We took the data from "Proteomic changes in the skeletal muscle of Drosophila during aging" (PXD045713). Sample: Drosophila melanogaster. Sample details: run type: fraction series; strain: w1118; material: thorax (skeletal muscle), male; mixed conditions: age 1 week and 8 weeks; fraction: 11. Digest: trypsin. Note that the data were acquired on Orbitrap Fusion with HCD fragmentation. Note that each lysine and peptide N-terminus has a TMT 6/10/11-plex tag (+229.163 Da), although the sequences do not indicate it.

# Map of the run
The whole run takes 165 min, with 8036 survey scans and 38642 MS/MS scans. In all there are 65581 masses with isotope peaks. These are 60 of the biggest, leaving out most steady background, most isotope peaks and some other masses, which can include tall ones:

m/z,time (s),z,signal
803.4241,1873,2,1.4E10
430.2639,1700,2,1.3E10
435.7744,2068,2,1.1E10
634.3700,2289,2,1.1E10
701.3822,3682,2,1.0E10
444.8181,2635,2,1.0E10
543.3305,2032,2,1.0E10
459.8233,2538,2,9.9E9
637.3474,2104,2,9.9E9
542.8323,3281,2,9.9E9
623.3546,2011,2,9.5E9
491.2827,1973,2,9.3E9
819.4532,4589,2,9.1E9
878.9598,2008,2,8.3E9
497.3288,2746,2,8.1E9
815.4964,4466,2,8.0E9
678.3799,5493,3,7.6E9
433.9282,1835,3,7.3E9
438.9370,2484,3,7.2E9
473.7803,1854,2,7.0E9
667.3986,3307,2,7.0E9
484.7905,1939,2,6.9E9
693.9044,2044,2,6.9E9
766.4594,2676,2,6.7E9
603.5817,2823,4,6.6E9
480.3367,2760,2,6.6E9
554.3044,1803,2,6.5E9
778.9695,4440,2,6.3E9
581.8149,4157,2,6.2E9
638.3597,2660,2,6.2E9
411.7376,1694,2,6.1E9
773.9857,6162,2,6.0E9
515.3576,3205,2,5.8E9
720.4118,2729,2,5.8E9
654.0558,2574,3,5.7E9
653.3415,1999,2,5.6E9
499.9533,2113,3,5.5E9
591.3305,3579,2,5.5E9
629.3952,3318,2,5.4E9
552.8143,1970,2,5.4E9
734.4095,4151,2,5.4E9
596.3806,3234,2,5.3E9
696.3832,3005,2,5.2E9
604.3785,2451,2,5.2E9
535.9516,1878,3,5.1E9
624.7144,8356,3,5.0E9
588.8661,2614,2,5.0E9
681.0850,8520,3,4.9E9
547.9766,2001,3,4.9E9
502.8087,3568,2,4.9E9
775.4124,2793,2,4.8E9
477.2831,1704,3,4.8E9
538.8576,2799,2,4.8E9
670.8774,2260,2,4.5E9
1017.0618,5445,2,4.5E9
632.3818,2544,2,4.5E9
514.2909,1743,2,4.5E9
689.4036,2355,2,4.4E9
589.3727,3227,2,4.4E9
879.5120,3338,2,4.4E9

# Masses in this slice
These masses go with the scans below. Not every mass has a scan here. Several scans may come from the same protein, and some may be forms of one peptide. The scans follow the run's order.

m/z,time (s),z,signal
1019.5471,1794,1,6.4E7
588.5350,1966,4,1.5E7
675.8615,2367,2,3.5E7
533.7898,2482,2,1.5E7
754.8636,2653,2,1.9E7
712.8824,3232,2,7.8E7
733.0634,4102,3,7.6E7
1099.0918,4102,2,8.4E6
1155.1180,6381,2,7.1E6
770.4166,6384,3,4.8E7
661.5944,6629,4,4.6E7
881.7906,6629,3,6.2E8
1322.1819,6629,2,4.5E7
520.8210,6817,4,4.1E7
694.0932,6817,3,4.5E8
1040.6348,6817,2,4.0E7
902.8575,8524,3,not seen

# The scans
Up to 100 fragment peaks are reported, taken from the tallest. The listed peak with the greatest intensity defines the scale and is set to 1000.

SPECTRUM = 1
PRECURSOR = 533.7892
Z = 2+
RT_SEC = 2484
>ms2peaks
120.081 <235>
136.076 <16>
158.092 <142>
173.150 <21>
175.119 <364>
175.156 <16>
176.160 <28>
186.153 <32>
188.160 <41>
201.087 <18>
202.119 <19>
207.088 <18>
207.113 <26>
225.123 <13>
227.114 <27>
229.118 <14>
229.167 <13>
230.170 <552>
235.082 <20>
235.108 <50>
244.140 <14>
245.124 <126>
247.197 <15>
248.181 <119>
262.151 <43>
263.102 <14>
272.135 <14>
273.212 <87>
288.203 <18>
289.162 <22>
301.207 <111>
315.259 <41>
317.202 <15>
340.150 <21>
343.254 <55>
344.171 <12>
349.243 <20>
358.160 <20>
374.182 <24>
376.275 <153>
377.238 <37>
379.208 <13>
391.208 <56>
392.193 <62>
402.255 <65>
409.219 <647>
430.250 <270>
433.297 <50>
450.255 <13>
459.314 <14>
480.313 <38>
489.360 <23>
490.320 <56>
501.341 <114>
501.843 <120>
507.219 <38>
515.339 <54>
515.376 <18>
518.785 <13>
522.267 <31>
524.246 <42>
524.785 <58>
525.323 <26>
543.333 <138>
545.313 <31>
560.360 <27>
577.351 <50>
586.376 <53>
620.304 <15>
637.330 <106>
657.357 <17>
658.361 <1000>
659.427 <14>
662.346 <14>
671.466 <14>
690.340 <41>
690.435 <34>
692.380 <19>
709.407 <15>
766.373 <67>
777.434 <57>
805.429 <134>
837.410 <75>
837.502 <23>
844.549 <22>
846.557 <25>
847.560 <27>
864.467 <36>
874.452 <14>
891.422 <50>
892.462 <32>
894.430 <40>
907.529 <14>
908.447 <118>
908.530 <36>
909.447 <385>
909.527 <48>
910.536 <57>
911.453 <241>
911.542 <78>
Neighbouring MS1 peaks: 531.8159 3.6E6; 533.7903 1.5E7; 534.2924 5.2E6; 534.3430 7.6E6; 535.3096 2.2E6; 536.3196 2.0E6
Assigned peaks:
175.12  y1 +R
262.15  y2 +S
409.22  y3 +F
524.25  y4 +D
637.33  y5 +I
766.37  y6 +E
301.21  b1 +A
430.25  b2 +E
543.33  b3 +I
658.36  b4 +D
805.43  b5 +F
892.46  b6 +S
158.09  y1-NH3
244.14  y2-H2O
245.12  y2-NH3
391.21  y3-H2O
392.19  y3-NH3
507.22  y4-NH3
620.30  y5-NH3
525.32  b3-H2O
874.45  b6-H2O
273.21  a1
402.26  a2
515.34  a3
777.43  a5
864.47  a6
524.79  precursor-H2O²⁺
207.11  internal FS-CO
229.12  internal ID
235.11  internal FS
263.10  internal DF
340.15  internal EID-H2O
358.16  internal EID
120.08  Imm-F
230.17  tag ion
Interpretation: AEIDFSR
Assignment confidence: 85%
Runners-up: AELDFSR 15%

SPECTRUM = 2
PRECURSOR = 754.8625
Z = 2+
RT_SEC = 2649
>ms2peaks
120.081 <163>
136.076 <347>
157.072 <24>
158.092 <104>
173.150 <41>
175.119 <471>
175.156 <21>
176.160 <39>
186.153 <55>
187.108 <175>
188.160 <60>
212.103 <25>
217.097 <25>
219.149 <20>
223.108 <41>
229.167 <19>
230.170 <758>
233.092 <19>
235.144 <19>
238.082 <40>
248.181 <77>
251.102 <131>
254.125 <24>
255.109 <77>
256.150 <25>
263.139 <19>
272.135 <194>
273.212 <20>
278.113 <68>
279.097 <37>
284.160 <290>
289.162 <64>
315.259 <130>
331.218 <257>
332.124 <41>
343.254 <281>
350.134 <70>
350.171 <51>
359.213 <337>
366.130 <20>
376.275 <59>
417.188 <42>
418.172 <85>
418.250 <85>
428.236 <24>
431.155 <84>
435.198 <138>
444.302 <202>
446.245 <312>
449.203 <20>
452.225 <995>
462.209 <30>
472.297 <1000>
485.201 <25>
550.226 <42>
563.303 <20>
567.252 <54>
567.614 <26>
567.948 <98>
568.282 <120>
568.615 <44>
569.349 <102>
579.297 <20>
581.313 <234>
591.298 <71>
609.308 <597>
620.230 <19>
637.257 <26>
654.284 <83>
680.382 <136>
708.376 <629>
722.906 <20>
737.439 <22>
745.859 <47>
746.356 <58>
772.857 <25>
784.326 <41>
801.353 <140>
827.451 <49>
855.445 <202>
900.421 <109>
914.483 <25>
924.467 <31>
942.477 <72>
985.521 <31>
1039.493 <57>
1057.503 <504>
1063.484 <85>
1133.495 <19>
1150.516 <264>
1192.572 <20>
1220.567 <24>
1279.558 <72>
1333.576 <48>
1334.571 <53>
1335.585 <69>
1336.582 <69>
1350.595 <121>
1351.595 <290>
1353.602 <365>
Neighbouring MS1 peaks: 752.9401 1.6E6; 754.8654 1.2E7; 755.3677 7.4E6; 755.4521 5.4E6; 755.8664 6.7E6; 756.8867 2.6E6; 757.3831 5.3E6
Assigned peaks:
175.12  y1 +R
289.16  y2 +N
452.23  y3 +Y
567.25  y4 +D
654.28  y5 +S
801.35  y6 +F
900.42  y7 +V
1063.48  y8 +Y
1150.52  y9 +S
359.21  b1 +E
446.25  b2 +S
609.31  b3 +Y
708.38  b4 +V
855.45  b5 +F
942.48  b6 +S
1057.50  b7 +D
1220.57  b8 +Y
158.09  y1-NH3
272.14  y2-NH3
435.20  y3-NH3
550.23  y4-NH3
637.26  y5-NH3
784.33  y6-NH3
1133.50  y9-NH3
428.24  b2-H2O
591.30  b3-H2O
924.47  b6-H2O
1039.49  b7-H2O
331.22  a1
418.25  a2
581.31  a3
680.38  a4
827.45  a5
914.48  a6
1192.57  a8
745.86  precursor-H2O²⁺
746.36  precursor-NH3²⁺
223.11  internal SY-CO
233.09  internal SY-H2O
235.14  internal YV-CO
251.10  internal SY
263.14  internal YV
278.11  internal YN
279.10  internal DY
332.12  internal FSD-H2O
350.13  internal FSD
350.17  internal SYV
366.13  internal SDY
449.20  internal VFSD
120.08  Imm-F
136.08  Imm-Y
230.17  tag ion
Interpretation: ESYVFSDYNR
Assignment confidence: 99%

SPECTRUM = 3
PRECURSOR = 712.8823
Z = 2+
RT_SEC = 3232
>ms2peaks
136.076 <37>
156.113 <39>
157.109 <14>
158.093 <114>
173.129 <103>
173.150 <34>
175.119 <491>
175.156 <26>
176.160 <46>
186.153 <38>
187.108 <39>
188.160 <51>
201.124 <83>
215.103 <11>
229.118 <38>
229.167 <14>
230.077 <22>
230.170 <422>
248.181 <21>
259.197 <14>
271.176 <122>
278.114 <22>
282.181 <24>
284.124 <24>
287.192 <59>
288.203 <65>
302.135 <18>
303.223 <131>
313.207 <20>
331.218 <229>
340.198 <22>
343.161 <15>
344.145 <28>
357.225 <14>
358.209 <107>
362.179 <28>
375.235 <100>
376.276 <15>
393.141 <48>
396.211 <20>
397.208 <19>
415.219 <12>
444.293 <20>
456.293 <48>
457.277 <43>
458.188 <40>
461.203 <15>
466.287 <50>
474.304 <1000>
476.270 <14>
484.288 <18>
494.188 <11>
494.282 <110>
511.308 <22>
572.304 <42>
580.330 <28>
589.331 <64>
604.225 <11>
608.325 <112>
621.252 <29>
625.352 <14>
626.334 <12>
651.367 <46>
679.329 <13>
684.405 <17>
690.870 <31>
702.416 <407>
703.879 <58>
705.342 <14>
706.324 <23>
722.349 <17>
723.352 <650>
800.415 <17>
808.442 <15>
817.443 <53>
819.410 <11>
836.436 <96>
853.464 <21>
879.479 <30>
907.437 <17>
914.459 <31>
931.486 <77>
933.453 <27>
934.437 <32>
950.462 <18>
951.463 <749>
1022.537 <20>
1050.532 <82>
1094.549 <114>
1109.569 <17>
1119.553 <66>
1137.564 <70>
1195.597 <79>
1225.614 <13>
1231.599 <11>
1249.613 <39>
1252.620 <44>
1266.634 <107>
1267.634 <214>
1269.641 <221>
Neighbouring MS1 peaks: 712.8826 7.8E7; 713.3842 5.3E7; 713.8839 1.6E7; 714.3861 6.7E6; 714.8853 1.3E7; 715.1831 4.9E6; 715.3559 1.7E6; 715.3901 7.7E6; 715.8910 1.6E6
Assigned peaks:
175.12  y1 +R
288.20  y2 +L
375.24  y3 +S
474.30  y4 +V
589.33  y5 +D
702.42  y6 +L
817.44  y7 +D
931.49  y8 +N
1094.55  y9 +Y
331.22  b1 +T
494.28  b2 +Y
608.33  b3 +N
723.35  b4 +D
836.44  b5 +L
951.46  b6 +D
1050.53  b7 +V
1137.56  b8 +S
157.11  y1-H2O
158.09  y1-NH3
271.18  y2-NH3
357.23  y3-H2O
358.21  y3-NH3
456.29  y4-H2O
457.28  y4-NH3
572.30  y5-NH3
684.41  y6-H2O
800.42  y7-NH3
914.46  y8-NH3
476.27  b2-H2O
705.34  b4-H2O
706.32  b4-NH3
819.41  b5-NH3
933.45  b6-H2O
934.44  b6-NH3
1119.55  b8-H2O
303.22  a1
466.29  a2
580.33  a3
808.44  a5
1022.54  a7
1109.57  a8
703.88  precursor-H2O²⁺
173.13  internal SL-CO
187.11  internal VS
201.12  internal SL
215.10  internal DV
229.12  internal DL
230.08  internal ND
278.11  internal YN
284.12  internal DVS-H2O
302.14  internal DVS
343.16  internal NDL
344.15  internal DLD
393.14  internal YND
415.22  internal LDVS
458.19  internal NDLD
136.08  Imm-Y
230.17  tag ion
Interpretation: TYNDLDVSLR
Assignment confidence: 99%

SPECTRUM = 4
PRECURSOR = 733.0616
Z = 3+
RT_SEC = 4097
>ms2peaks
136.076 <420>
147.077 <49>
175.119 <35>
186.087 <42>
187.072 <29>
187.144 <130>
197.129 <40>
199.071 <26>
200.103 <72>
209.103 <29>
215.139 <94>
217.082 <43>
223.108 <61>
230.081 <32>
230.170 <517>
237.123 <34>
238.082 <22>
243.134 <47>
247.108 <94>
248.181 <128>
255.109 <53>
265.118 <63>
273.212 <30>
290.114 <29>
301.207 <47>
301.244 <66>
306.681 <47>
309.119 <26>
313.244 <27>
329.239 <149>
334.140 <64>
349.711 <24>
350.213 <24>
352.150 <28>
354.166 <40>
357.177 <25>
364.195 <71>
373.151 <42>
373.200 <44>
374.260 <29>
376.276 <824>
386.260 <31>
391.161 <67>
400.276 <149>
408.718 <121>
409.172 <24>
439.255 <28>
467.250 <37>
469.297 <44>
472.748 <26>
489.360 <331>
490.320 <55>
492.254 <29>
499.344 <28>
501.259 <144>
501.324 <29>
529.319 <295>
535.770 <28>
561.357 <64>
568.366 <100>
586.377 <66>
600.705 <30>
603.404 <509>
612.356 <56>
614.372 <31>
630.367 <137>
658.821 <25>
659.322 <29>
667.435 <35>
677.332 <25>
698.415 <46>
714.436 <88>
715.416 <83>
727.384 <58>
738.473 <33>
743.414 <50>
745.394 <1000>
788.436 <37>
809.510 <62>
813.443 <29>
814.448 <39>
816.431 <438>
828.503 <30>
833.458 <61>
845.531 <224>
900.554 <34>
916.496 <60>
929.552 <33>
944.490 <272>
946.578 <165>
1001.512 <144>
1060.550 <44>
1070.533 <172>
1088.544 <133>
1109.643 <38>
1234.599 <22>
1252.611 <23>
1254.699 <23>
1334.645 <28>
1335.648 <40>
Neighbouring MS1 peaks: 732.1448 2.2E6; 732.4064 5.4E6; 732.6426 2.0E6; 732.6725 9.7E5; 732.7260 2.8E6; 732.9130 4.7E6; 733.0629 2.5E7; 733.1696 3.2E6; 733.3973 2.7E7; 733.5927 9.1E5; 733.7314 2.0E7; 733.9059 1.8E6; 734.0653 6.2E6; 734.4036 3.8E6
Assigned peaks:
376.28  y1 +K
489.36  y2 +L
603.40  y3 +N
845.53  y5 +LE
946.58  y6 +T
1109.64  y7 +Y
329.24  b1 +V
400.28  b2 +A
529.32  b3 +E
630.37  b4 +T
745.39  b5 +D
816.43  b6 +A
944.49  b7 +Q
1001.51  b8 +G
1088.54  b9 +S
586.38  y3-NH3
714.44  y4-H2O
715.42  y4-NH3
828.50  y5-NH3
929.55  y6-NH3
612.36  b4-H2O
1070.53  b9-H2O
1334.65  b11-H2O
301.24  a1
501.32  a3
788.44  a6
916.50  a7
1060.55  a9
727.38  precursor-NH3³⁺
186.09  internal QG
187.07  internal DA
187.14  internal TL-CO
197.13  internal TL-H2O
199.07  internal TD-H2O
200.10  internal AQ
215.14  internal TL
217.08  internal TD
237.12  internal YT-CO
243.13  internal LE
247.11  internal YT-H2O
265.12  internal YT
334.14  internal SYT-H2O
352.15  internal SYT
357.18  internal LEN
409.17  internal GSYT
136.08  Imm-Y
230.17  tag ion
1335.65  b11-H2O+i
Interpretation: VAETDAQGSYTLENLK
Assignment confidence: 99%

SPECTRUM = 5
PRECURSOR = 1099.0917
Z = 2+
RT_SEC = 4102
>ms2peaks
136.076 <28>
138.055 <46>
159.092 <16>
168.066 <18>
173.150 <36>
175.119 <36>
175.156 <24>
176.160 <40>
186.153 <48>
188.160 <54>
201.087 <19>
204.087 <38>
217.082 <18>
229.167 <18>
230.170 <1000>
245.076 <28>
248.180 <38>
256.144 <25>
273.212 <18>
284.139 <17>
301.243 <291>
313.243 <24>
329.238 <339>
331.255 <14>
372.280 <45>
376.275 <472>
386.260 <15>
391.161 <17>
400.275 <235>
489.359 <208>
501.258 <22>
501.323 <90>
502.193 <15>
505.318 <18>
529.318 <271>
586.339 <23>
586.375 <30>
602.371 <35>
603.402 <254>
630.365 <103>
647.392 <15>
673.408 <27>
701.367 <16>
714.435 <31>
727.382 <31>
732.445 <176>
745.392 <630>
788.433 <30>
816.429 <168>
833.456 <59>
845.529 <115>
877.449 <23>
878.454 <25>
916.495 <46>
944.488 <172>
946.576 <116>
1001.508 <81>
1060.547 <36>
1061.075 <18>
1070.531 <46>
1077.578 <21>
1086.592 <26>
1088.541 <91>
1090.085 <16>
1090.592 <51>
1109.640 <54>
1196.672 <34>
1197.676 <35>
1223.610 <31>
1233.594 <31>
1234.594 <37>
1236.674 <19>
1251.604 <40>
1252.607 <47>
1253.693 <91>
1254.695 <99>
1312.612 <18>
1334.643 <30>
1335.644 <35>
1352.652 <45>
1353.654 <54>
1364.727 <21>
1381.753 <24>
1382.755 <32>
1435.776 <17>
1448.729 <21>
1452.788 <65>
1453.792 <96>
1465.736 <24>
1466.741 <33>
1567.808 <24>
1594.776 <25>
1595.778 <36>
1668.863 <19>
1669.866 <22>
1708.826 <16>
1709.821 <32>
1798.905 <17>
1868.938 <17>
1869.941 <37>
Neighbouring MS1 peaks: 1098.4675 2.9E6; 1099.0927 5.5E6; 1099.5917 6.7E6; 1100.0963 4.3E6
The same neutral mass as scan 4, at another charge and at about the same time. Recurring here: that scan's b8, b9, y1, y2, y3, y5, y6 and y7.
Assigned peaks:
376.28  y1 +K
489.36  y2 +L
603.40  y3 +N
732.45  y4 +E
845.53  y5 +L
946.58  y6 +T
1109.64  y7 +Y
1196.67  y8 +S
1253.69  y9 +G
1381.75  y10 +Q
1452.79  y11 +A
1567.81  y12 +D
1668.86  y13 +T
1868.94  y15 +AE
329.24  b1 +V
400.28  b2 +A
529.32  b3 +E
630.37  b4 +T
745.39  b5 +D
816.43  b6 +A
944.49  b7 +Q
1001.51  b8 +G
1088.54  b9 +S
1251.60  b10 +Y
1352.65  b11 +T
1465.74  b12 +L
1594.78  b13 +E
1708.83  b14 +N
586.38  y3-NH3
714.44  y4-H2O
1236.67  y9-NH3
1364.73  y10-NH3
727.38  b5-H2O
1070.53  b9-H2O
1233.59  b10-H2O
1334.64  b11-H2O
301.24  a1
372.28  a2
501.32  a3
602.37  a4
788.43  a6
916.50  a7
1060.55  a9
1223.61  a10
1090.09  precursor-H2O²⁺
201.09  internal AE
217.08  internal TD
136.08  Imm-Y
230.17  tag ion
1197.68  y8+i
1234.59  b10-H2O+i
1252.61  b10+i
1254.70  y9+i
1335.64  b11-H2O+i
1353.65  b11+i
1382.76  y10+i
1453.79  y11+i
1466.74  b12+i
1595.78  b13+i
1669.87  y13+i
1709.82  b14+i
Interpretation: VAETDAQGSYTLENLK
Assignment confidence: 99%

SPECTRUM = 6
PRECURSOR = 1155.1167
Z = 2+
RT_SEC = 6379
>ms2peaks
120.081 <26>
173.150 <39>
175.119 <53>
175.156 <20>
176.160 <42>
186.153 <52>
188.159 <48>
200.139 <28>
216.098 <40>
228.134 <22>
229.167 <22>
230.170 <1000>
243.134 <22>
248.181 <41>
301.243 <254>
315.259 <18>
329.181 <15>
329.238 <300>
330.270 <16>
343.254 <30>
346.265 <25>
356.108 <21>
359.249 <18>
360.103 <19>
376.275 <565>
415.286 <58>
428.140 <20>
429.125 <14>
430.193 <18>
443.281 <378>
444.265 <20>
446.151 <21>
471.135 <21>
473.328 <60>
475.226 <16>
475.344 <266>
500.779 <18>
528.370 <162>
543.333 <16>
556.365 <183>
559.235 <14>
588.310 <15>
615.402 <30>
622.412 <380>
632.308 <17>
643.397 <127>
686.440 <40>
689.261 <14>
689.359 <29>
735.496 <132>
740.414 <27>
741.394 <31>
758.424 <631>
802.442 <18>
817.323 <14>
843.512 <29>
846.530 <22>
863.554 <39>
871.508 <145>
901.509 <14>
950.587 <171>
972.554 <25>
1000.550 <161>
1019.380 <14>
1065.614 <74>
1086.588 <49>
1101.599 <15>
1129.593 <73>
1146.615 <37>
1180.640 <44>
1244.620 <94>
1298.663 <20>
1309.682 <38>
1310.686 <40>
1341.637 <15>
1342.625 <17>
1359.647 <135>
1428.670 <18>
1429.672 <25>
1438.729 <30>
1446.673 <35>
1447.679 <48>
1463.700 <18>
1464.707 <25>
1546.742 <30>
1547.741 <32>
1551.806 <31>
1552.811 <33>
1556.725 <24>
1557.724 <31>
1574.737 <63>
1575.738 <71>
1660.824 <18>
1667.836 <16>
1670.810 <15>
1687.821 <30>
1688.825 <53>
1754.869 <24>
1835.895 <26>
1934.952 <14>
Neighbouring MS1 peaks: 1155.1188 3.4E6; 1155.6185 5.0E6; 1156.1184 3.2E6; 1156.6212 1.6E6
Assigned peaks:
376.28  y1 +K
475.34  y2 +V
622.41  y3 +F
735.50  y4 +I
863.55  y5 +Q
950.59  y6 +S
1065.61  y7 +D
1180.64  y8 +D
1309.68  y9 +E
1438.73  y10 +E
1551.81  y11 +L
329.24  b1 +V
443.28  b2 +N
556.37  b3 +L
643.40  b4 +S
758.42  b5 +D
871.51  b6 +L
1000.55  b7 +E
1129.59  b8 +E
1244.62  b9 +D
1359.65  b10 +D
1446.67  b11 +S
1574.74  b12 +Q
1687.82  b13 +I
359.25  y1-NH3
846.53  y5-NH3
740.41  b5-H2O
741.39  b5-NH3
1341.64  b10-H2O
1342.63  b10-NH3
1428.67  b11-H2O
1556.73  b12-H2O
1557.72  b12-NH3
301.24  a1
415.29  a2
528.37  a3
615.40  a4
843.51  a6
972.55  a7
1101.60  a8
1546.74  a12
200.14  internal NL-CO
216.10  internal SQ
228.13  internal NL
243.13  internal LE
329.18  internal SQI
360.10  internal EDD
430.19  internal NLSD
446.15  internal DDSQ
120.08  Imm-F
230.17  tag ion
1310.69  y9+i
1429.67  b11-H2O+i
1447.68  b11+i
1547.74  a12+i
1552.81  y11+i
1575.74  b12+i
1688.83  b13+i
Interpretation: VNLSDLEEDDSQIFVK
Assignment confidence: 99%

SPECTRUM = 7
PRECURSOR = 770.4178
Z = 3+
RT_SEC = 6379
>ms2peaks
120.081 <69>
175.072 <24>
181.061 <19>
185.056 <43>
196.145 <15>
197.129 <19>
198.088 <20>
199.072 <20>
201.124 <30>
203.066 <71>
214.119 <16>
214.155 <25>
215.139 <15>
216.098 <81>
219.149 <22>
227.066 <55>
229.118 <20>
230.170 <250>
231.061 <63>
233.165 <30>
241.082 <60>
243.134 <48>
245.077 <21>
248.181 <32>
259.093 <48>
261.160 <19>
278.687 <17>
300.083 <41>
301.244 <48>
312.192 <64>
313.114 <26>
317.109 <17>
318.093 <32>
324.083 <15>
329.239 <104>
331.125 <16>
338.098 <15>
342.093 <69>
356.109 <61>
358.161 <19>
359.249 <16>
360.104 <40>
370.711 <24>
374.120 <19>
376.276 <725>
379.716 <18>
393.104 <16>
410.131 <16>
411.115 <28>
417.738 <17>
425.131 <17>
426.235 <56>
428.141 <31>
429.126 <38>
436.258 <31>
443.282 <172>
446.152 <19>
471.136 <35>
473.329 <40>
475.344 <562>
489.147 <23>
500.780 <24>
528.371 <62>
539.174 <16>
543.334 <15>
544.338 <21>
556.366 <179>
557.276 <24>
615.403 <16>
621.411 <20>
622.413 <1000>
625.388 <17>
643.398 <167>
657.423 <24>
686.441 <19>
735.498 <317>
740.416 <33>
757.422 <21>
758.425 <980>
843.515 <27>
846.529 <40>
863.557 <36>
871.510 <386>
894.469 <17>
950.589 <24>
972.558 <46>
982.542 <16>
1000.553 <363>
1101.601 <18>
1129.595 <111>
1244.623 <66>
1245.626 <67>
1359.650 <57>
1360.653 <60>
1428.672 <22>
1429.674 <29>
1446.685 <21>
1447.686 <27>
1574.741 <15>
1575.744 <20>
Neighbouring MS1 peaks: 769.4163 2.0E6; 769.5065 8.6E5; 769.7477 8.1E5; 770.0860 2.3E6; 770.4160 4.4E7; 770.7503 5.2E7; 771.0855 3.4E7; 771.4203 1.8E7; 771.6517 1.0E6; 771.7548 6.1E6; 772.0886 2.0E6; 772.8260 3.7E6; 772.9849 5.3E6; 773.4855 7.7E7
Same neutral mass as scan 6, in a different charge state and at about the same time. Recurring here: that scan's b11, b12, y1, y2, y3, y4, y5 and y6.
Assigned peaks:
376.28  y1 +K
475.34  y2 +V
622.41  y3 +F
735.50  y4 +I
863.56  y5 +Q
950.59  y6 +S
329.24  b1 +V
443.28  b2 +N
556.37  b3 +L
643.40  b4 +S
758.43  b5 +D
871.51  b6 +L
1000.55  b7 +E
1129.60  b8 +E
1244.62  b9 +D
1359.65  b10 +D
1446.69  b11 +S
1574.74  b12 +Q
359.25  y1-NH3
846.53  y5-NH3
625.39  b4-H2O
740.42  b5-H2O
982.54  b7-H2O
1428.67  b11-H2O
301.24  a1
528.37  a3
615.40  a4
843.52  a6
972.56  a7
1101.60  a8
175.07  internal SD-CO
185.06  internal SD-H2O
198.09  internal SQ-H2O
201.12  internal LS
203.07  internal SD
215.14  internal LE-CO
216.10  internal SQ
227.07  internal ED-H2O
229.12  internal DL
231.06  internal DD
233.17  internal IF-CO
241.08  internal EE-H2O
243.13  internal LE
245.08  internal ED
259.09  internal EE
261.16  internal IF
300.08  internal DDS-H2O
313.11  internal DSQ-H2O
318.09  internal DDS
331.13  internal DSQ
342.09  internal EDD-H2O
356.11  internal EED-H2O
358.16  internal DLE
360.10  internal EDD
374.12  internal EED
446.15  internal DDSQ
489.15  internal EEDD
120.08  Imm-F
230.17  tag ion
1245.63  b9+i
1360.65  b10+i
1429.67  b11-H2O+i
1447.69  b11+i
1575.74  b12+i
Interpretation: VNLSDLEEDDSQIFVK
Assignment confidence: 99%

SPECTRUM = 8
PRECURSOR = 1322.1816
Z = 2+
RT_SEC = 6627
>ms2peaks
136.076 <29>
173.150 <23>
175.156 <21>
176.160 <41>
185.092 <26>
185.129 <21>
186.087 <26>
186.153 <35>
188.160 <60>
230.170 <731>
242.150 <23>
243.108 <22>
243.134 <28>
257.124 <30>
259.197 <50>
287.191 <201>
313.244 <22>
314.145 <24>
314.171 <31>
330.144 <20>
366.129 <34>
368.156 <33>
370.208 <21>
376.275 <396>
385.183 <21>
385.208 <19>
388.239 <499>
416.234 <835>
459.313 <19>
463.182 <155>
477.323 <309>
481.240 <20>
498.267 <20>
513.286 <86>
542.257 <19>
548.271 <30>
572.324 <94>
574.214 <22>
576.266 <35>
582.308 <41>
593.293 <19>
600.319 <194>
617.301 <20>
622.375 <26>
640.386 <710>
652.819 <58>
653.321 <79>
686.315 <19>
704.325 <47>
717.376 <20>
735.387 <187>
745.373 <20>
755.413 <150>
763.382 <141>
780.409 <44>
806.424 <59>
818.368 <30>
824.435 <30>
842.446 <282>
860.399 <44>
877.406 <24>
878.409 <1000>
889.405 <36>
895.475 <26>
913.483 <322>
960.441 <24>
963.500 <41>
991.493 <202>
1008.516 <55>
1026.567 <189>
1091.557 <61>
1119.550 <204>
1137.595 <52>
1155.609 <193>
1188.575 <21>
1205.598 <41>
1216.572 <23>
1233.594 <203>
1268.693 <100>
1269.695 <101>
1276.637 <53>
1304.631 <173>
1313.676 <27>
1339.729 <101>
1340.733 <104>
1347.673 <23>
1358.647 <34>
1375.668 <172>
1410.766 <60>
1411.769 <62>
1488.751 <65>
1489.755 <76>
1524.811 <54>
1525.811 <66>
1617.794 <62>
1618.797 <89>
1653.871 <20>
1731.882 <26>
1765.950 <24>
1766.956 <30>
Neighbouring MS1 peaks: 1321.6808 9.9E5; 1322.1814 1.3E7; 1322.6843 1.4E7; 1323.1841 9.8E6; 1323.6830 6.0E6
Assigned peaks:
376.28  y1 +K
477.32  y2 +T
640.39  y3 +Y
755.41  y4 +D
842.45  y5 +S
913.48  y6 +A
1026.57  y7 +I
1155.61  y8 +E
1268.69  y9 +I
1339.73  y10 +A
1410.77  y11 +A
1524.81  y12 +N
1765.95  y14 +LQ
287.19  b1 +G
416.23  b2 +E
513.29  b3 +P
600.32  b4 +S
763.38  b5 +Y
878.41  b6 +D
991.49  b7 +L
1119.55  b8 +Q
1233.59  b9 +N
1304.63  b10 +A
1375.67  b11 +A
1488.75  b12 +I
1617.79  b13 +E
459.31  y2-H2O
622.38  y3-H2O
824.44  y5-H2O
895.48  y6-H2O
1137.60  y8-H2O
582.31  b4-H2O
745.37  b5-H2O
860.40  b6-H2O
1216.57  b9-NH3
1358.65  b11-NH3
259.20  a1
388.24  a2
572.32  a4
735.39  a5
963.50  a7
1091.56  a8
1205.60  a9
1276.64  a10
1347.67  a11
1313.68  precursor-NH3²⁺
185.09  internal PS
185.13  internal AI
186.09  internal NA
242.15  internal LQ
243.11  internal QN
243.13  internal IE
257.12  internal NAA
314.15  internal QNA
314.17  internal AIE
366.13  internal SYD
370.21  internal NAAI
385.18  internal QNAA
385.21  internal AAIE
463.18  internal PSYD
576.27  internal PSYDL
704.33  internal PSYDLQ
136.08  Imm-Y
230.17  tag ion
1269.70  y9+i
1340.73  y10+i
1411.77  y11+i
1489.76  b12+i
1525.81  y12+i
1618.80  b13+i
1766.96  y14+i
Interpretation: GEPSYDLQNAAIEIASDYTK
Assignment confidence: 99%

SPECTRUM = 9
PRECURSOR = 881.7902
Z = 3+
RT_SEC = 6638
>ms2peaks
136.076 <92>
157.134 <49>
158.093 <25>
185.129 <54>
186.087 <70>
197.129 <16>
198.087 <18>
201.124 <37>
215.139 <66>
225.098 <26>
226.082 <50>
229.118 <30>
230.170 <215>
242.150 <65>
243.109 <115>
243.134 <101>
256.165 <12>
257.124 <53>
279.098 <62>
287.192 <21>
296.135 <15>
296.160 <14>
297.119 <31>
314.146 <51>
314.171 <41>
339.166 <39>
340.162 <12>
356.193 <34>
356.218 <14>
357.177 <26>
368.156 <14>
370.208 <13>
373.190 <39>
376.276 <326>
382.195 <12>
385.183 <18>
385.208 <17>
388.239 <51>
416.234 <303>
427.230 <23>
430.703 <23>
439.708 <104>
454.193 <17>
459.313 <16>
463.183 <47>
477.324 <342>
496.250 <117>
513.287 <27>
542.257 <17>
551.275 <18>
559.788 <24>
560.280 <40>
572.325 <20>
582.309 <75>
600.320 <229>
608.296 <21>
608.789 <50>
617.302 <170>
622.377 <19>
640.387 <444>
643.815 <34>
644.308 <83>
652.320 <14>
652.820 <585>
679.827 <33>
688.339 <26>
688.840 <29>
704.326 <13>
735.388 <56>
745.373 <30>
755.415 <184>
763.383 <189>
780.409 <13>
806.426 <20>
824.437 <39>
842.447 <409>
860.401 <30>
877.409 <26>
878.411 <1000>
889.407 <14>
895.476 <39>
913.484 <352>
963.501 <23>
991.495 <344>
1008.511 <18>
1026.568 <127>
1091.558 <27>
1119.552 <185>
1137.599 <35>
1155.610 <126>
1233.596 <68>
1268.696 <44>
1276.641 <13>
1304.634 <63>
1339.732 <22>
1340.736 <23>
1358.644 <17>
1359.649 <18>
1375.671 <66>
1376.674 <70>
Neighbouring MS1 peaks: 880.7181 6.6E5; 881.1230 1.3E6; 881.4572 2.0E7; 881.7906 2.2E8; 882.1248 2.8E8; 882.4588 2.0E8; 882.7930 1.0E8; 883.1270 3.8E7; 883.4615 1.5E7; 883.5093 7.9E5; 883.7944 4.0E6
Same neutral mass as scan 8, in a different charge state and at about the same time. Shared peaks include that scan's y3, y4, y5, y6, y7, y8, y9 and y10.
Assigned peaks:
376.28  y1 +K
477.32  y2 +T
640.39  y3 +Y
755.42  y4 +D
842.45  y5 +S
913.48  y6 +A
1026.57  y7 +I
1155.61  y8 +E
1268.70  y9 +I
1339.73  y10 +A
287.19  b1 +G
416.23  b2 +E
513.29  b3 +P
600.32  b4 +S
763.38  b5 +Y
878.41  b6 +D
991.50  b7 +L
1119.55  b8 +Q
1233.60  b9 +N
1304.63  b10 +A
1375.67  b11 +A
459.31  y2-H2O
622.38  y3-H2O
824.44  y5-H2O
895.48  y6-H2O
1137.60  y8-H2O
582.31  b4-H2O
745.37  b5-H2O
860.40  b6-H2O
1358.64  b11-NH3
388.24  a2
572.33  a4
735.39  a5
963.50  a7
1091.56  a8
1276.64  a10
157.13  internal AI-CO
158.09  internal NA-CO
185.13  internal AI
186.09  internal NA
201.12  internal DL-CO
215.14  internal IE-CO
229.12  internal DL
242.15  internal LQ
243.11  internal QN
243.13  internal IE
256.17  internal AAI
257.12  internal NAA
279.10  internal YD
296.16  internal AIE-H2O
314.15  internal QNA
314.17  internal AIE
356.19  internal LQN
356.22  internal IEI
357.18  internal DLQ
370.21  internal NAAI
385.18  internal QNAA
385.21  internal AAIE
427.23  internal LQNA
463.18  internal PSYD
704.33  internal PSYDLQ
136.08  Imm-Y
230.17  tag ion
1340.74  y10+i
1359.65  b11-NH3+i
1376.67  b11+i
Interpretation: GEPSYDLQNAAIEIASDYTK
Assignment confidence: 99%

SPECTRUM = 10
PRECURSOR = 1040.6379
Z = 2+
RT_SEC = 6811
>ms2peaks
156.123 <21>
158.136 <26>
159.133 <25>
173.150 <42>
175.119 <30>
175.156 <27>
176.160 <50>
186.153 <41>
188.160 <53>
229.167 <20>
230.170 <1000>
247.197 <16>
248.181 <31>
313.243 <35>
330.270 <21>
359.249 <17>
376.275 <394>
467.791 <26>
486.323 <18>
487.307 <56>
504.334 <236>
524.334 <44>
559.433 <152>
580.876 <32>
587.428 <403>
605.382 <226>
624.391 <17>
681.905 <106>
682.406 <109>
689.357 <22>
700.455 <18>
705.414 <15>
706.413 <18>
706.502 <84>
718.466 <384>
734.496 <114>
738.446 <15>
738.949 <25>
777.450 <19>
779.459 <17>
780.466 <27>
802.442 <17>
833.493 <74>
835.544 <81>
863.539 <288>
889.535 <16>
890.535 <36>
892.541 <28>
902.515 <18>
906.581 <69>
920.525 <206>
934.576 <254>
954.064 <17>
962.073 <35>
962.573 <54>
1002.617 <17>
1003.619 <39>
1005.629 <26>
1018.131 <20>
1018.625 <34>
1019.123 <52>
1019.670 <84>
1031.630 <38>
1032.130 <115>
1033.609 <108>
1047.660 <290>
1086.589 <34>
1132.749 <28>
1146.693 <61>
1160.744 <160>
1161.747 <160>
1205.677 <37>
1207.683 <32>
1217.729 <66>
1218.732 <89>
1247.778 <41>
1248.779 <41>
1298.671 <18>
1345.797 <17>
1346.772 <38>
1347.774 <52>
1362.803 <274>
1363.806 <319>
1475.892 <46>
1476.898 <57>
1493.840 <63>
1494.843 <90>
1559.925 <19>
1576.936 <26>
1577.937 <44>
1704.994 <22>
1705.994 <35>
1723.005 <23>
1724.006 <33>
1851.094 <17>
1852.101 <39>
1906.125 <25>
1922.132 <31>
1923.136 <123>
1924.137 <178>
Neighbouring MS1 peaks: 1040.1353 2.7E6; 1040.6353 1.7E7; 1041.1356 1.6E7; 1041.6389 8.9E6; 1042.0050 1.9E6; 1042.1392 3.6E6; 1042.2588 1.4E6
Assigned peaks:
376.28  y1 +K
504.33  y2 +Q
605.38  y3 +T
718.47  y4 +L
833.49  y5 +D
920.53  y6 +S
1033.61  y7 +I
1146.69  y8 +L
1217.73  y9 +A
1346.77  y10 +E
1493.84  y11 +F
587.43  b1 +K
734.50  b2 +F
863.54  b3 +E
934.58  b4 +A
1047.66  b5 +L
1160.74  b6 +I
580.88  b6²⁺
1247.78  b7 +S
624.39  b7²⁺
1362.80  b8 +D
681.91  b8²⁺
1475.89  b9 +L
738.45  b9²⁺
1576.94  b10 +T
1704.99  b11 +Q
359.25  y1-NH3
486.32  y2-H2O
487.31  y2-NH3
700.46  y4-H2O
902.52  y6-H2O
559.43  a1
706.50  a2
835.54  a3
906.58  a4
1019.67  a5
1132.75  a6
1031.63  precursor-H2O²⁺
1032.13  precursor-NH3²⁺
230.17  tag ion
682.41  b8²⁺+i
738.95  b9²⁺+i
1161.75  b6+i
1218.73  y9+i
1248.78  b7+i
1347.77  y10+i
1363.81  b8+i
1476.90  b9+i
1494.84  y11+i
1577.94  b10+i
1705.99  b11+i
Interpretation: KFEALISDLTQK
Assignment confidence: 99%

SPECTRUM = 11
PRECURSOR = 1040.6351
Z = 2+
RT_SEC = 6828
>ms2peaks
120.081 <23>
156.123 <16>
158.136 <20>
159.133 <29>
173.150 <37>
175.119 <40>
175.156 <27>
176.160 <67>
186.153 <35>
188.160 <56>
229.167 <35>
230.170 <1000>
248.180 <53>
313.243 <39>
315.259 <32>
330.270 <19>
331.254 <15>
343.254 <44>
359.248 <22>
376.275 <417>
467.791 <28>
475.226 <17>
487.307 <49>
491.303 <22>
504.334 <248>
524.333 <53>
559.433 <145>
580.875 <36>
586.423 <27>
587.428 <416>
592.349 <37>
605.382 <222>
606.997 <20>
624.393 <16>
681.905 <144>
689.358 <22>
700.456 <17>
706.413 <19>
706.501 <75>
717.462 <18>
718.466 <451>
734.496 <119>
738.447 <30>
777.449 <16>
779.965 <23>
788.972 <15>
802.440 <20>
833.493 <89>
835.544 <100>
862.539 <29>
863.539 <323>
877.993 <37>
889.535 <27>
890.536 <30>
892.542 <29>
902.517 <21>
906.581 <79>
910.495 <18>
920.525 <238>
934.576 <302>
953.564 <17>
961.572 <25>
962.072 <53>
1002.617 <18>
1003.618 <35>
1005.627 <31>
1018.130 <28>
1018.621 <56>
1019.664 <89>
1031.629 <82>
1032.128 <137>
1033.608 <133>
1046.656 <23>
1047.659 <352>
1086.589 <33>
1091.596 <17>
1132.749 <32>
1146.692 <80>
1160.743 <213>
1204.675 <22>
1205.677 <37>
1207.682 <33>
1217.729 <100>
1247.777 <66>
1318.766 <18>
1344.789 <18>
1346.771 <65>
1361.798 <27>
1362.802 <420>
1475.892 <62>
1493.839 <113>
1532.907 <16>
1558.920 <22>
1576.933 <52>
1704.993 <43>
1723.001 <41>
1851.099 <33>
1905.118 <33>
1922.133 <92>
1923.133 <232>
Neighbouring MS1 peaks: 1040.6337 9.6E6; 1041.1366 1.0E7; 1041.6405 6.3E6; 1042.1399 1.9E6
The same precursor as scan 10 and at about the same time. The peaks in common include that scan's y4, y5, y6, y7, y8, y9, y10 and y11.
Assigned peaks:
376.28  y1 +K
504.33  y2 +Q
605.38  y3 +T
718.47  y4 +L
833.49  y5 +D
920.53  y6 +S
1033.61  y7 +I
1146.69  y8 +L
1217.73  y9 +A
1346.77  y10 +E
1493.84  y11 +F
587.43  b1 +K
734.50  b2 +F
863.54  b3 +E
934.58  b4 +A
1047.66  b5 +L
1160.74  b6 +I
580.88  b6²⁺
1247.78  b7 +S
624.39  b7²⁺
1362.80  b8 +D
681.91  b8²⁺
1475.89  b9 +L
738.45  b9²⁺
1576.93  b10 +T
788.97  b10²⁺
1704.99  b11 +Q
359.25  y1-NH3
487.31  y2-NH3
700.46  y4-H2O
902.52  y6-H2O
717.46  b2-NH3
1344.79  b8-H2O
1558.92  b10-H2O
779.97  b10-H2O²⁺
559.43  a1
706.50  a2
835.54  a3
906.58  a4
1019.66  a5
1132.75  a6
1031.63  precursor-H2O²⁺
1032.13  precursor-NH3²⁺
120.08  Imm-F
230.17  tag ion
Interpretation: KFEALISDLTQK
Assignment confidence: 99%

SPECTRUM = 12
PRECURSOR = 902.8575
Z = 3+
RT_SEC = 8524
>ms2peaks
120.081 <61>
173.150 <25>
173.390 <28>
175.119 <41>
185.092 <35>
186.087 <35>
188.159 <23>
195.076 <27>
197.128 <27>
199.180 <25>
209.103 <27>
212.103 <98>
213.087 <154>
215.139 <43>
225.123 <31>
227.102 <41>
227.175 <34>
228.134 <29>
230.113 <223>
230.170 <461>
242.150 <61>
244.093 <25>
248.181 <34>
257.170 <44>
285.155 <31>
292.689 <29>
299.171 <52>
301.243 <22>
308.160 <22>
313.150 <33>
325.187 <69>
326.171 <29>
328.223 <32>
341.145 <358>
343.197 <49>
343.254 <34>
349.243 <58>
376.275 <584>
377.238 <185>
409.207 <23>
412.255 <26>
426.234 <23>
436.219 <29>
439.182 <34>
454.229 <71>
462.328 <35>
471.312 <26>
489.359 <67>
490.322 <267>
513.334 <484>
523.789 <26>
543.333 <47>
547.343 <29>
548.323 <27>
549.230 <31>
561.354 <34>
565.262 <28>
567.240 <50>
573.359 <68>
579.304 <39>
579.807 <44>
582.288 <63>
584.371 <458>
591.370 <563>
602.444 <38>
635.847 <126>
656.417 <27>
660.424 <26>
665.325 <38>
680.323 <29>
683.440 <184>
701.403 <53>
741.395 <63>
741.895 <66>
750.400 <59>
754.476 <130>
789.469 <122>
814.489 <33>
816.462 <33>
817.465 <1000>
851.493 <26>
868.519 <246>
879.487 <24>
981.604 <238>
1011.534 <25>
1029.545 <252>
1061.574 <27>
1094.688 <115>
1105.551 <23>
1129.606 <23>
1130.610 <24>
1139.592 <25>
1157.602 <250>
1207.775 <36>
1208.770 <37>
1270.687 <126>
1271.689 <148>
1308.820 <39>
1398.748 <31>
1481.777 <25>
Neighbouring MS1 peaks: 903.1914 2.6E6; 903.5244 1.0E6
Assigned peaks:
376.28  y1 +K
513.33  y2 +H
257.17  y2²⁺
584.37  y3 +A
292.69  y3²⁺
683.44  y4 +V
754.48  y5 +A
868.52  y6 +N
981.60  y7 +I
1094.69  y8 +I
1207.78  y9 +L
1308.82  y10 +T
377.24  b1 +F
490.32  b2 +I
591.37  b3 +T
817.47  b5 +PE
1029.55  b7 +PD
1157.60  b8 +Q
1270.69  b9 +L
1398.75  b10 +Q
851.49  y6-NH3
573.36  b3-H2O
1011.53  b7-H2O
1139.59  b8-H2O
1481.78  b11-H2O
349.24  a1
462.33  a2
789.47  a5
1129.61  a8
185.09  internal PD-CO
186.09  internal NA
197.13  internal IT-H2O
199.18  internal LI-CO
209.10  internal AH
212.10  internal QT-H2O
213.09  internal PD
215.14  internal IT
227.10  internal PE
227.18  internal LI
228.13  internal IN
230.11  internal QT
242.15  internal QL
244.09  internal DQ
285.16  internal NAV
299.17  internal INA
325.19  internal LQT-H2O
328.22  internal TLI
341.15  internal PDQ
343.20  internal LQT
412.26  internal IINA
439.18  internal PEPD
454.23  internal PDQL
567.24  internal PEPDQ
582.29  internal PDQLQ
680.32  internal PEPDQL
120.08  Imm-F
230.17  tag ion
1130.61  a8+i
1208.77  y9+i
1271.69  b9+i
Interpretation: FITPEPDQLQTLIINAVAHK
Assignment confidence: 99%

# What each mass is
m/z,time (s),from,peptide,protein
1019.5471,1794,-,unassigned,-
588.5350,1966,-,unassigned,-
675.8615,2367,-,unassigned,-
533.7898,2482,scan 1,AEIDFSR,FI04003p (B9EQR0)
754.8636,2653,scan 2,ESYVFSDYNR,FI04003p (B9EQR0)
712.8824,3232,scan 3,TYNDLDVSLR,SNF4Agamma
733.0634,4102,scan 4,VAETDAQGSYTLENLK,FI04003p (B9EQR0)
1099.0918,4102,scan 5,VAETDAQGSYTLENLK,FI04003p (B9EQR0)
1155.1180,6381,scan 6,VNLSDLEEDDSQIFVK,SNF4Agamma
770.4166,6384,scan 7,VNLSDLEEDDSQIFVK,SNF4Agamma
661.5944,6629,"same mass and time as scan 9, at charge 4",GEPSYDLQNAAIEIASDYTK,beta-Spec
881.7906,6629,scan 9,GEPSYDLQNAAIEIASDYTK,beta-Spec
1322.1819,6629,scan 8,GEPSYDLQNAAIEIASDYTK,beta-Spec
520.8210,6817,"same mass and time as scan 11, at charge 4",KFEALISDLTQK,beta-Spec
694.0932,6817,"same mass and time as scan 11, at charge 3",KFEALISDLTQK,beta-Spec
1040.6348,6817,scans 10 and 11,KFEALISDLTQK,beta-Spec
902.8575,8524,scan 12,FITPEPDQLQTLIINAVAHK,FI04003p (B9EQR0)

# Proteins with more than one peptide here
- Scans 1, 2, 4, 5 and 12: 4 peptides of FI04003p (CG1371-RA, B9EQR0). These scans cover residues 38-44, 346-361, 640-659 and 808-817 of its 1200 residues.
- Scans 3, 6 and 7: 2 peptides of FI14001p1 (SNF4Agamma, Q7JQX9). These scans cover residues 458-473 and 695-704 of its 947 residues.
- Scans 8, 9, 10 and 11: 2 peptides of Spectrin beta chain (beta-Spec, Q00963). These scans cover residues 1563-1574 and 2203-2222 of its 2291 residues.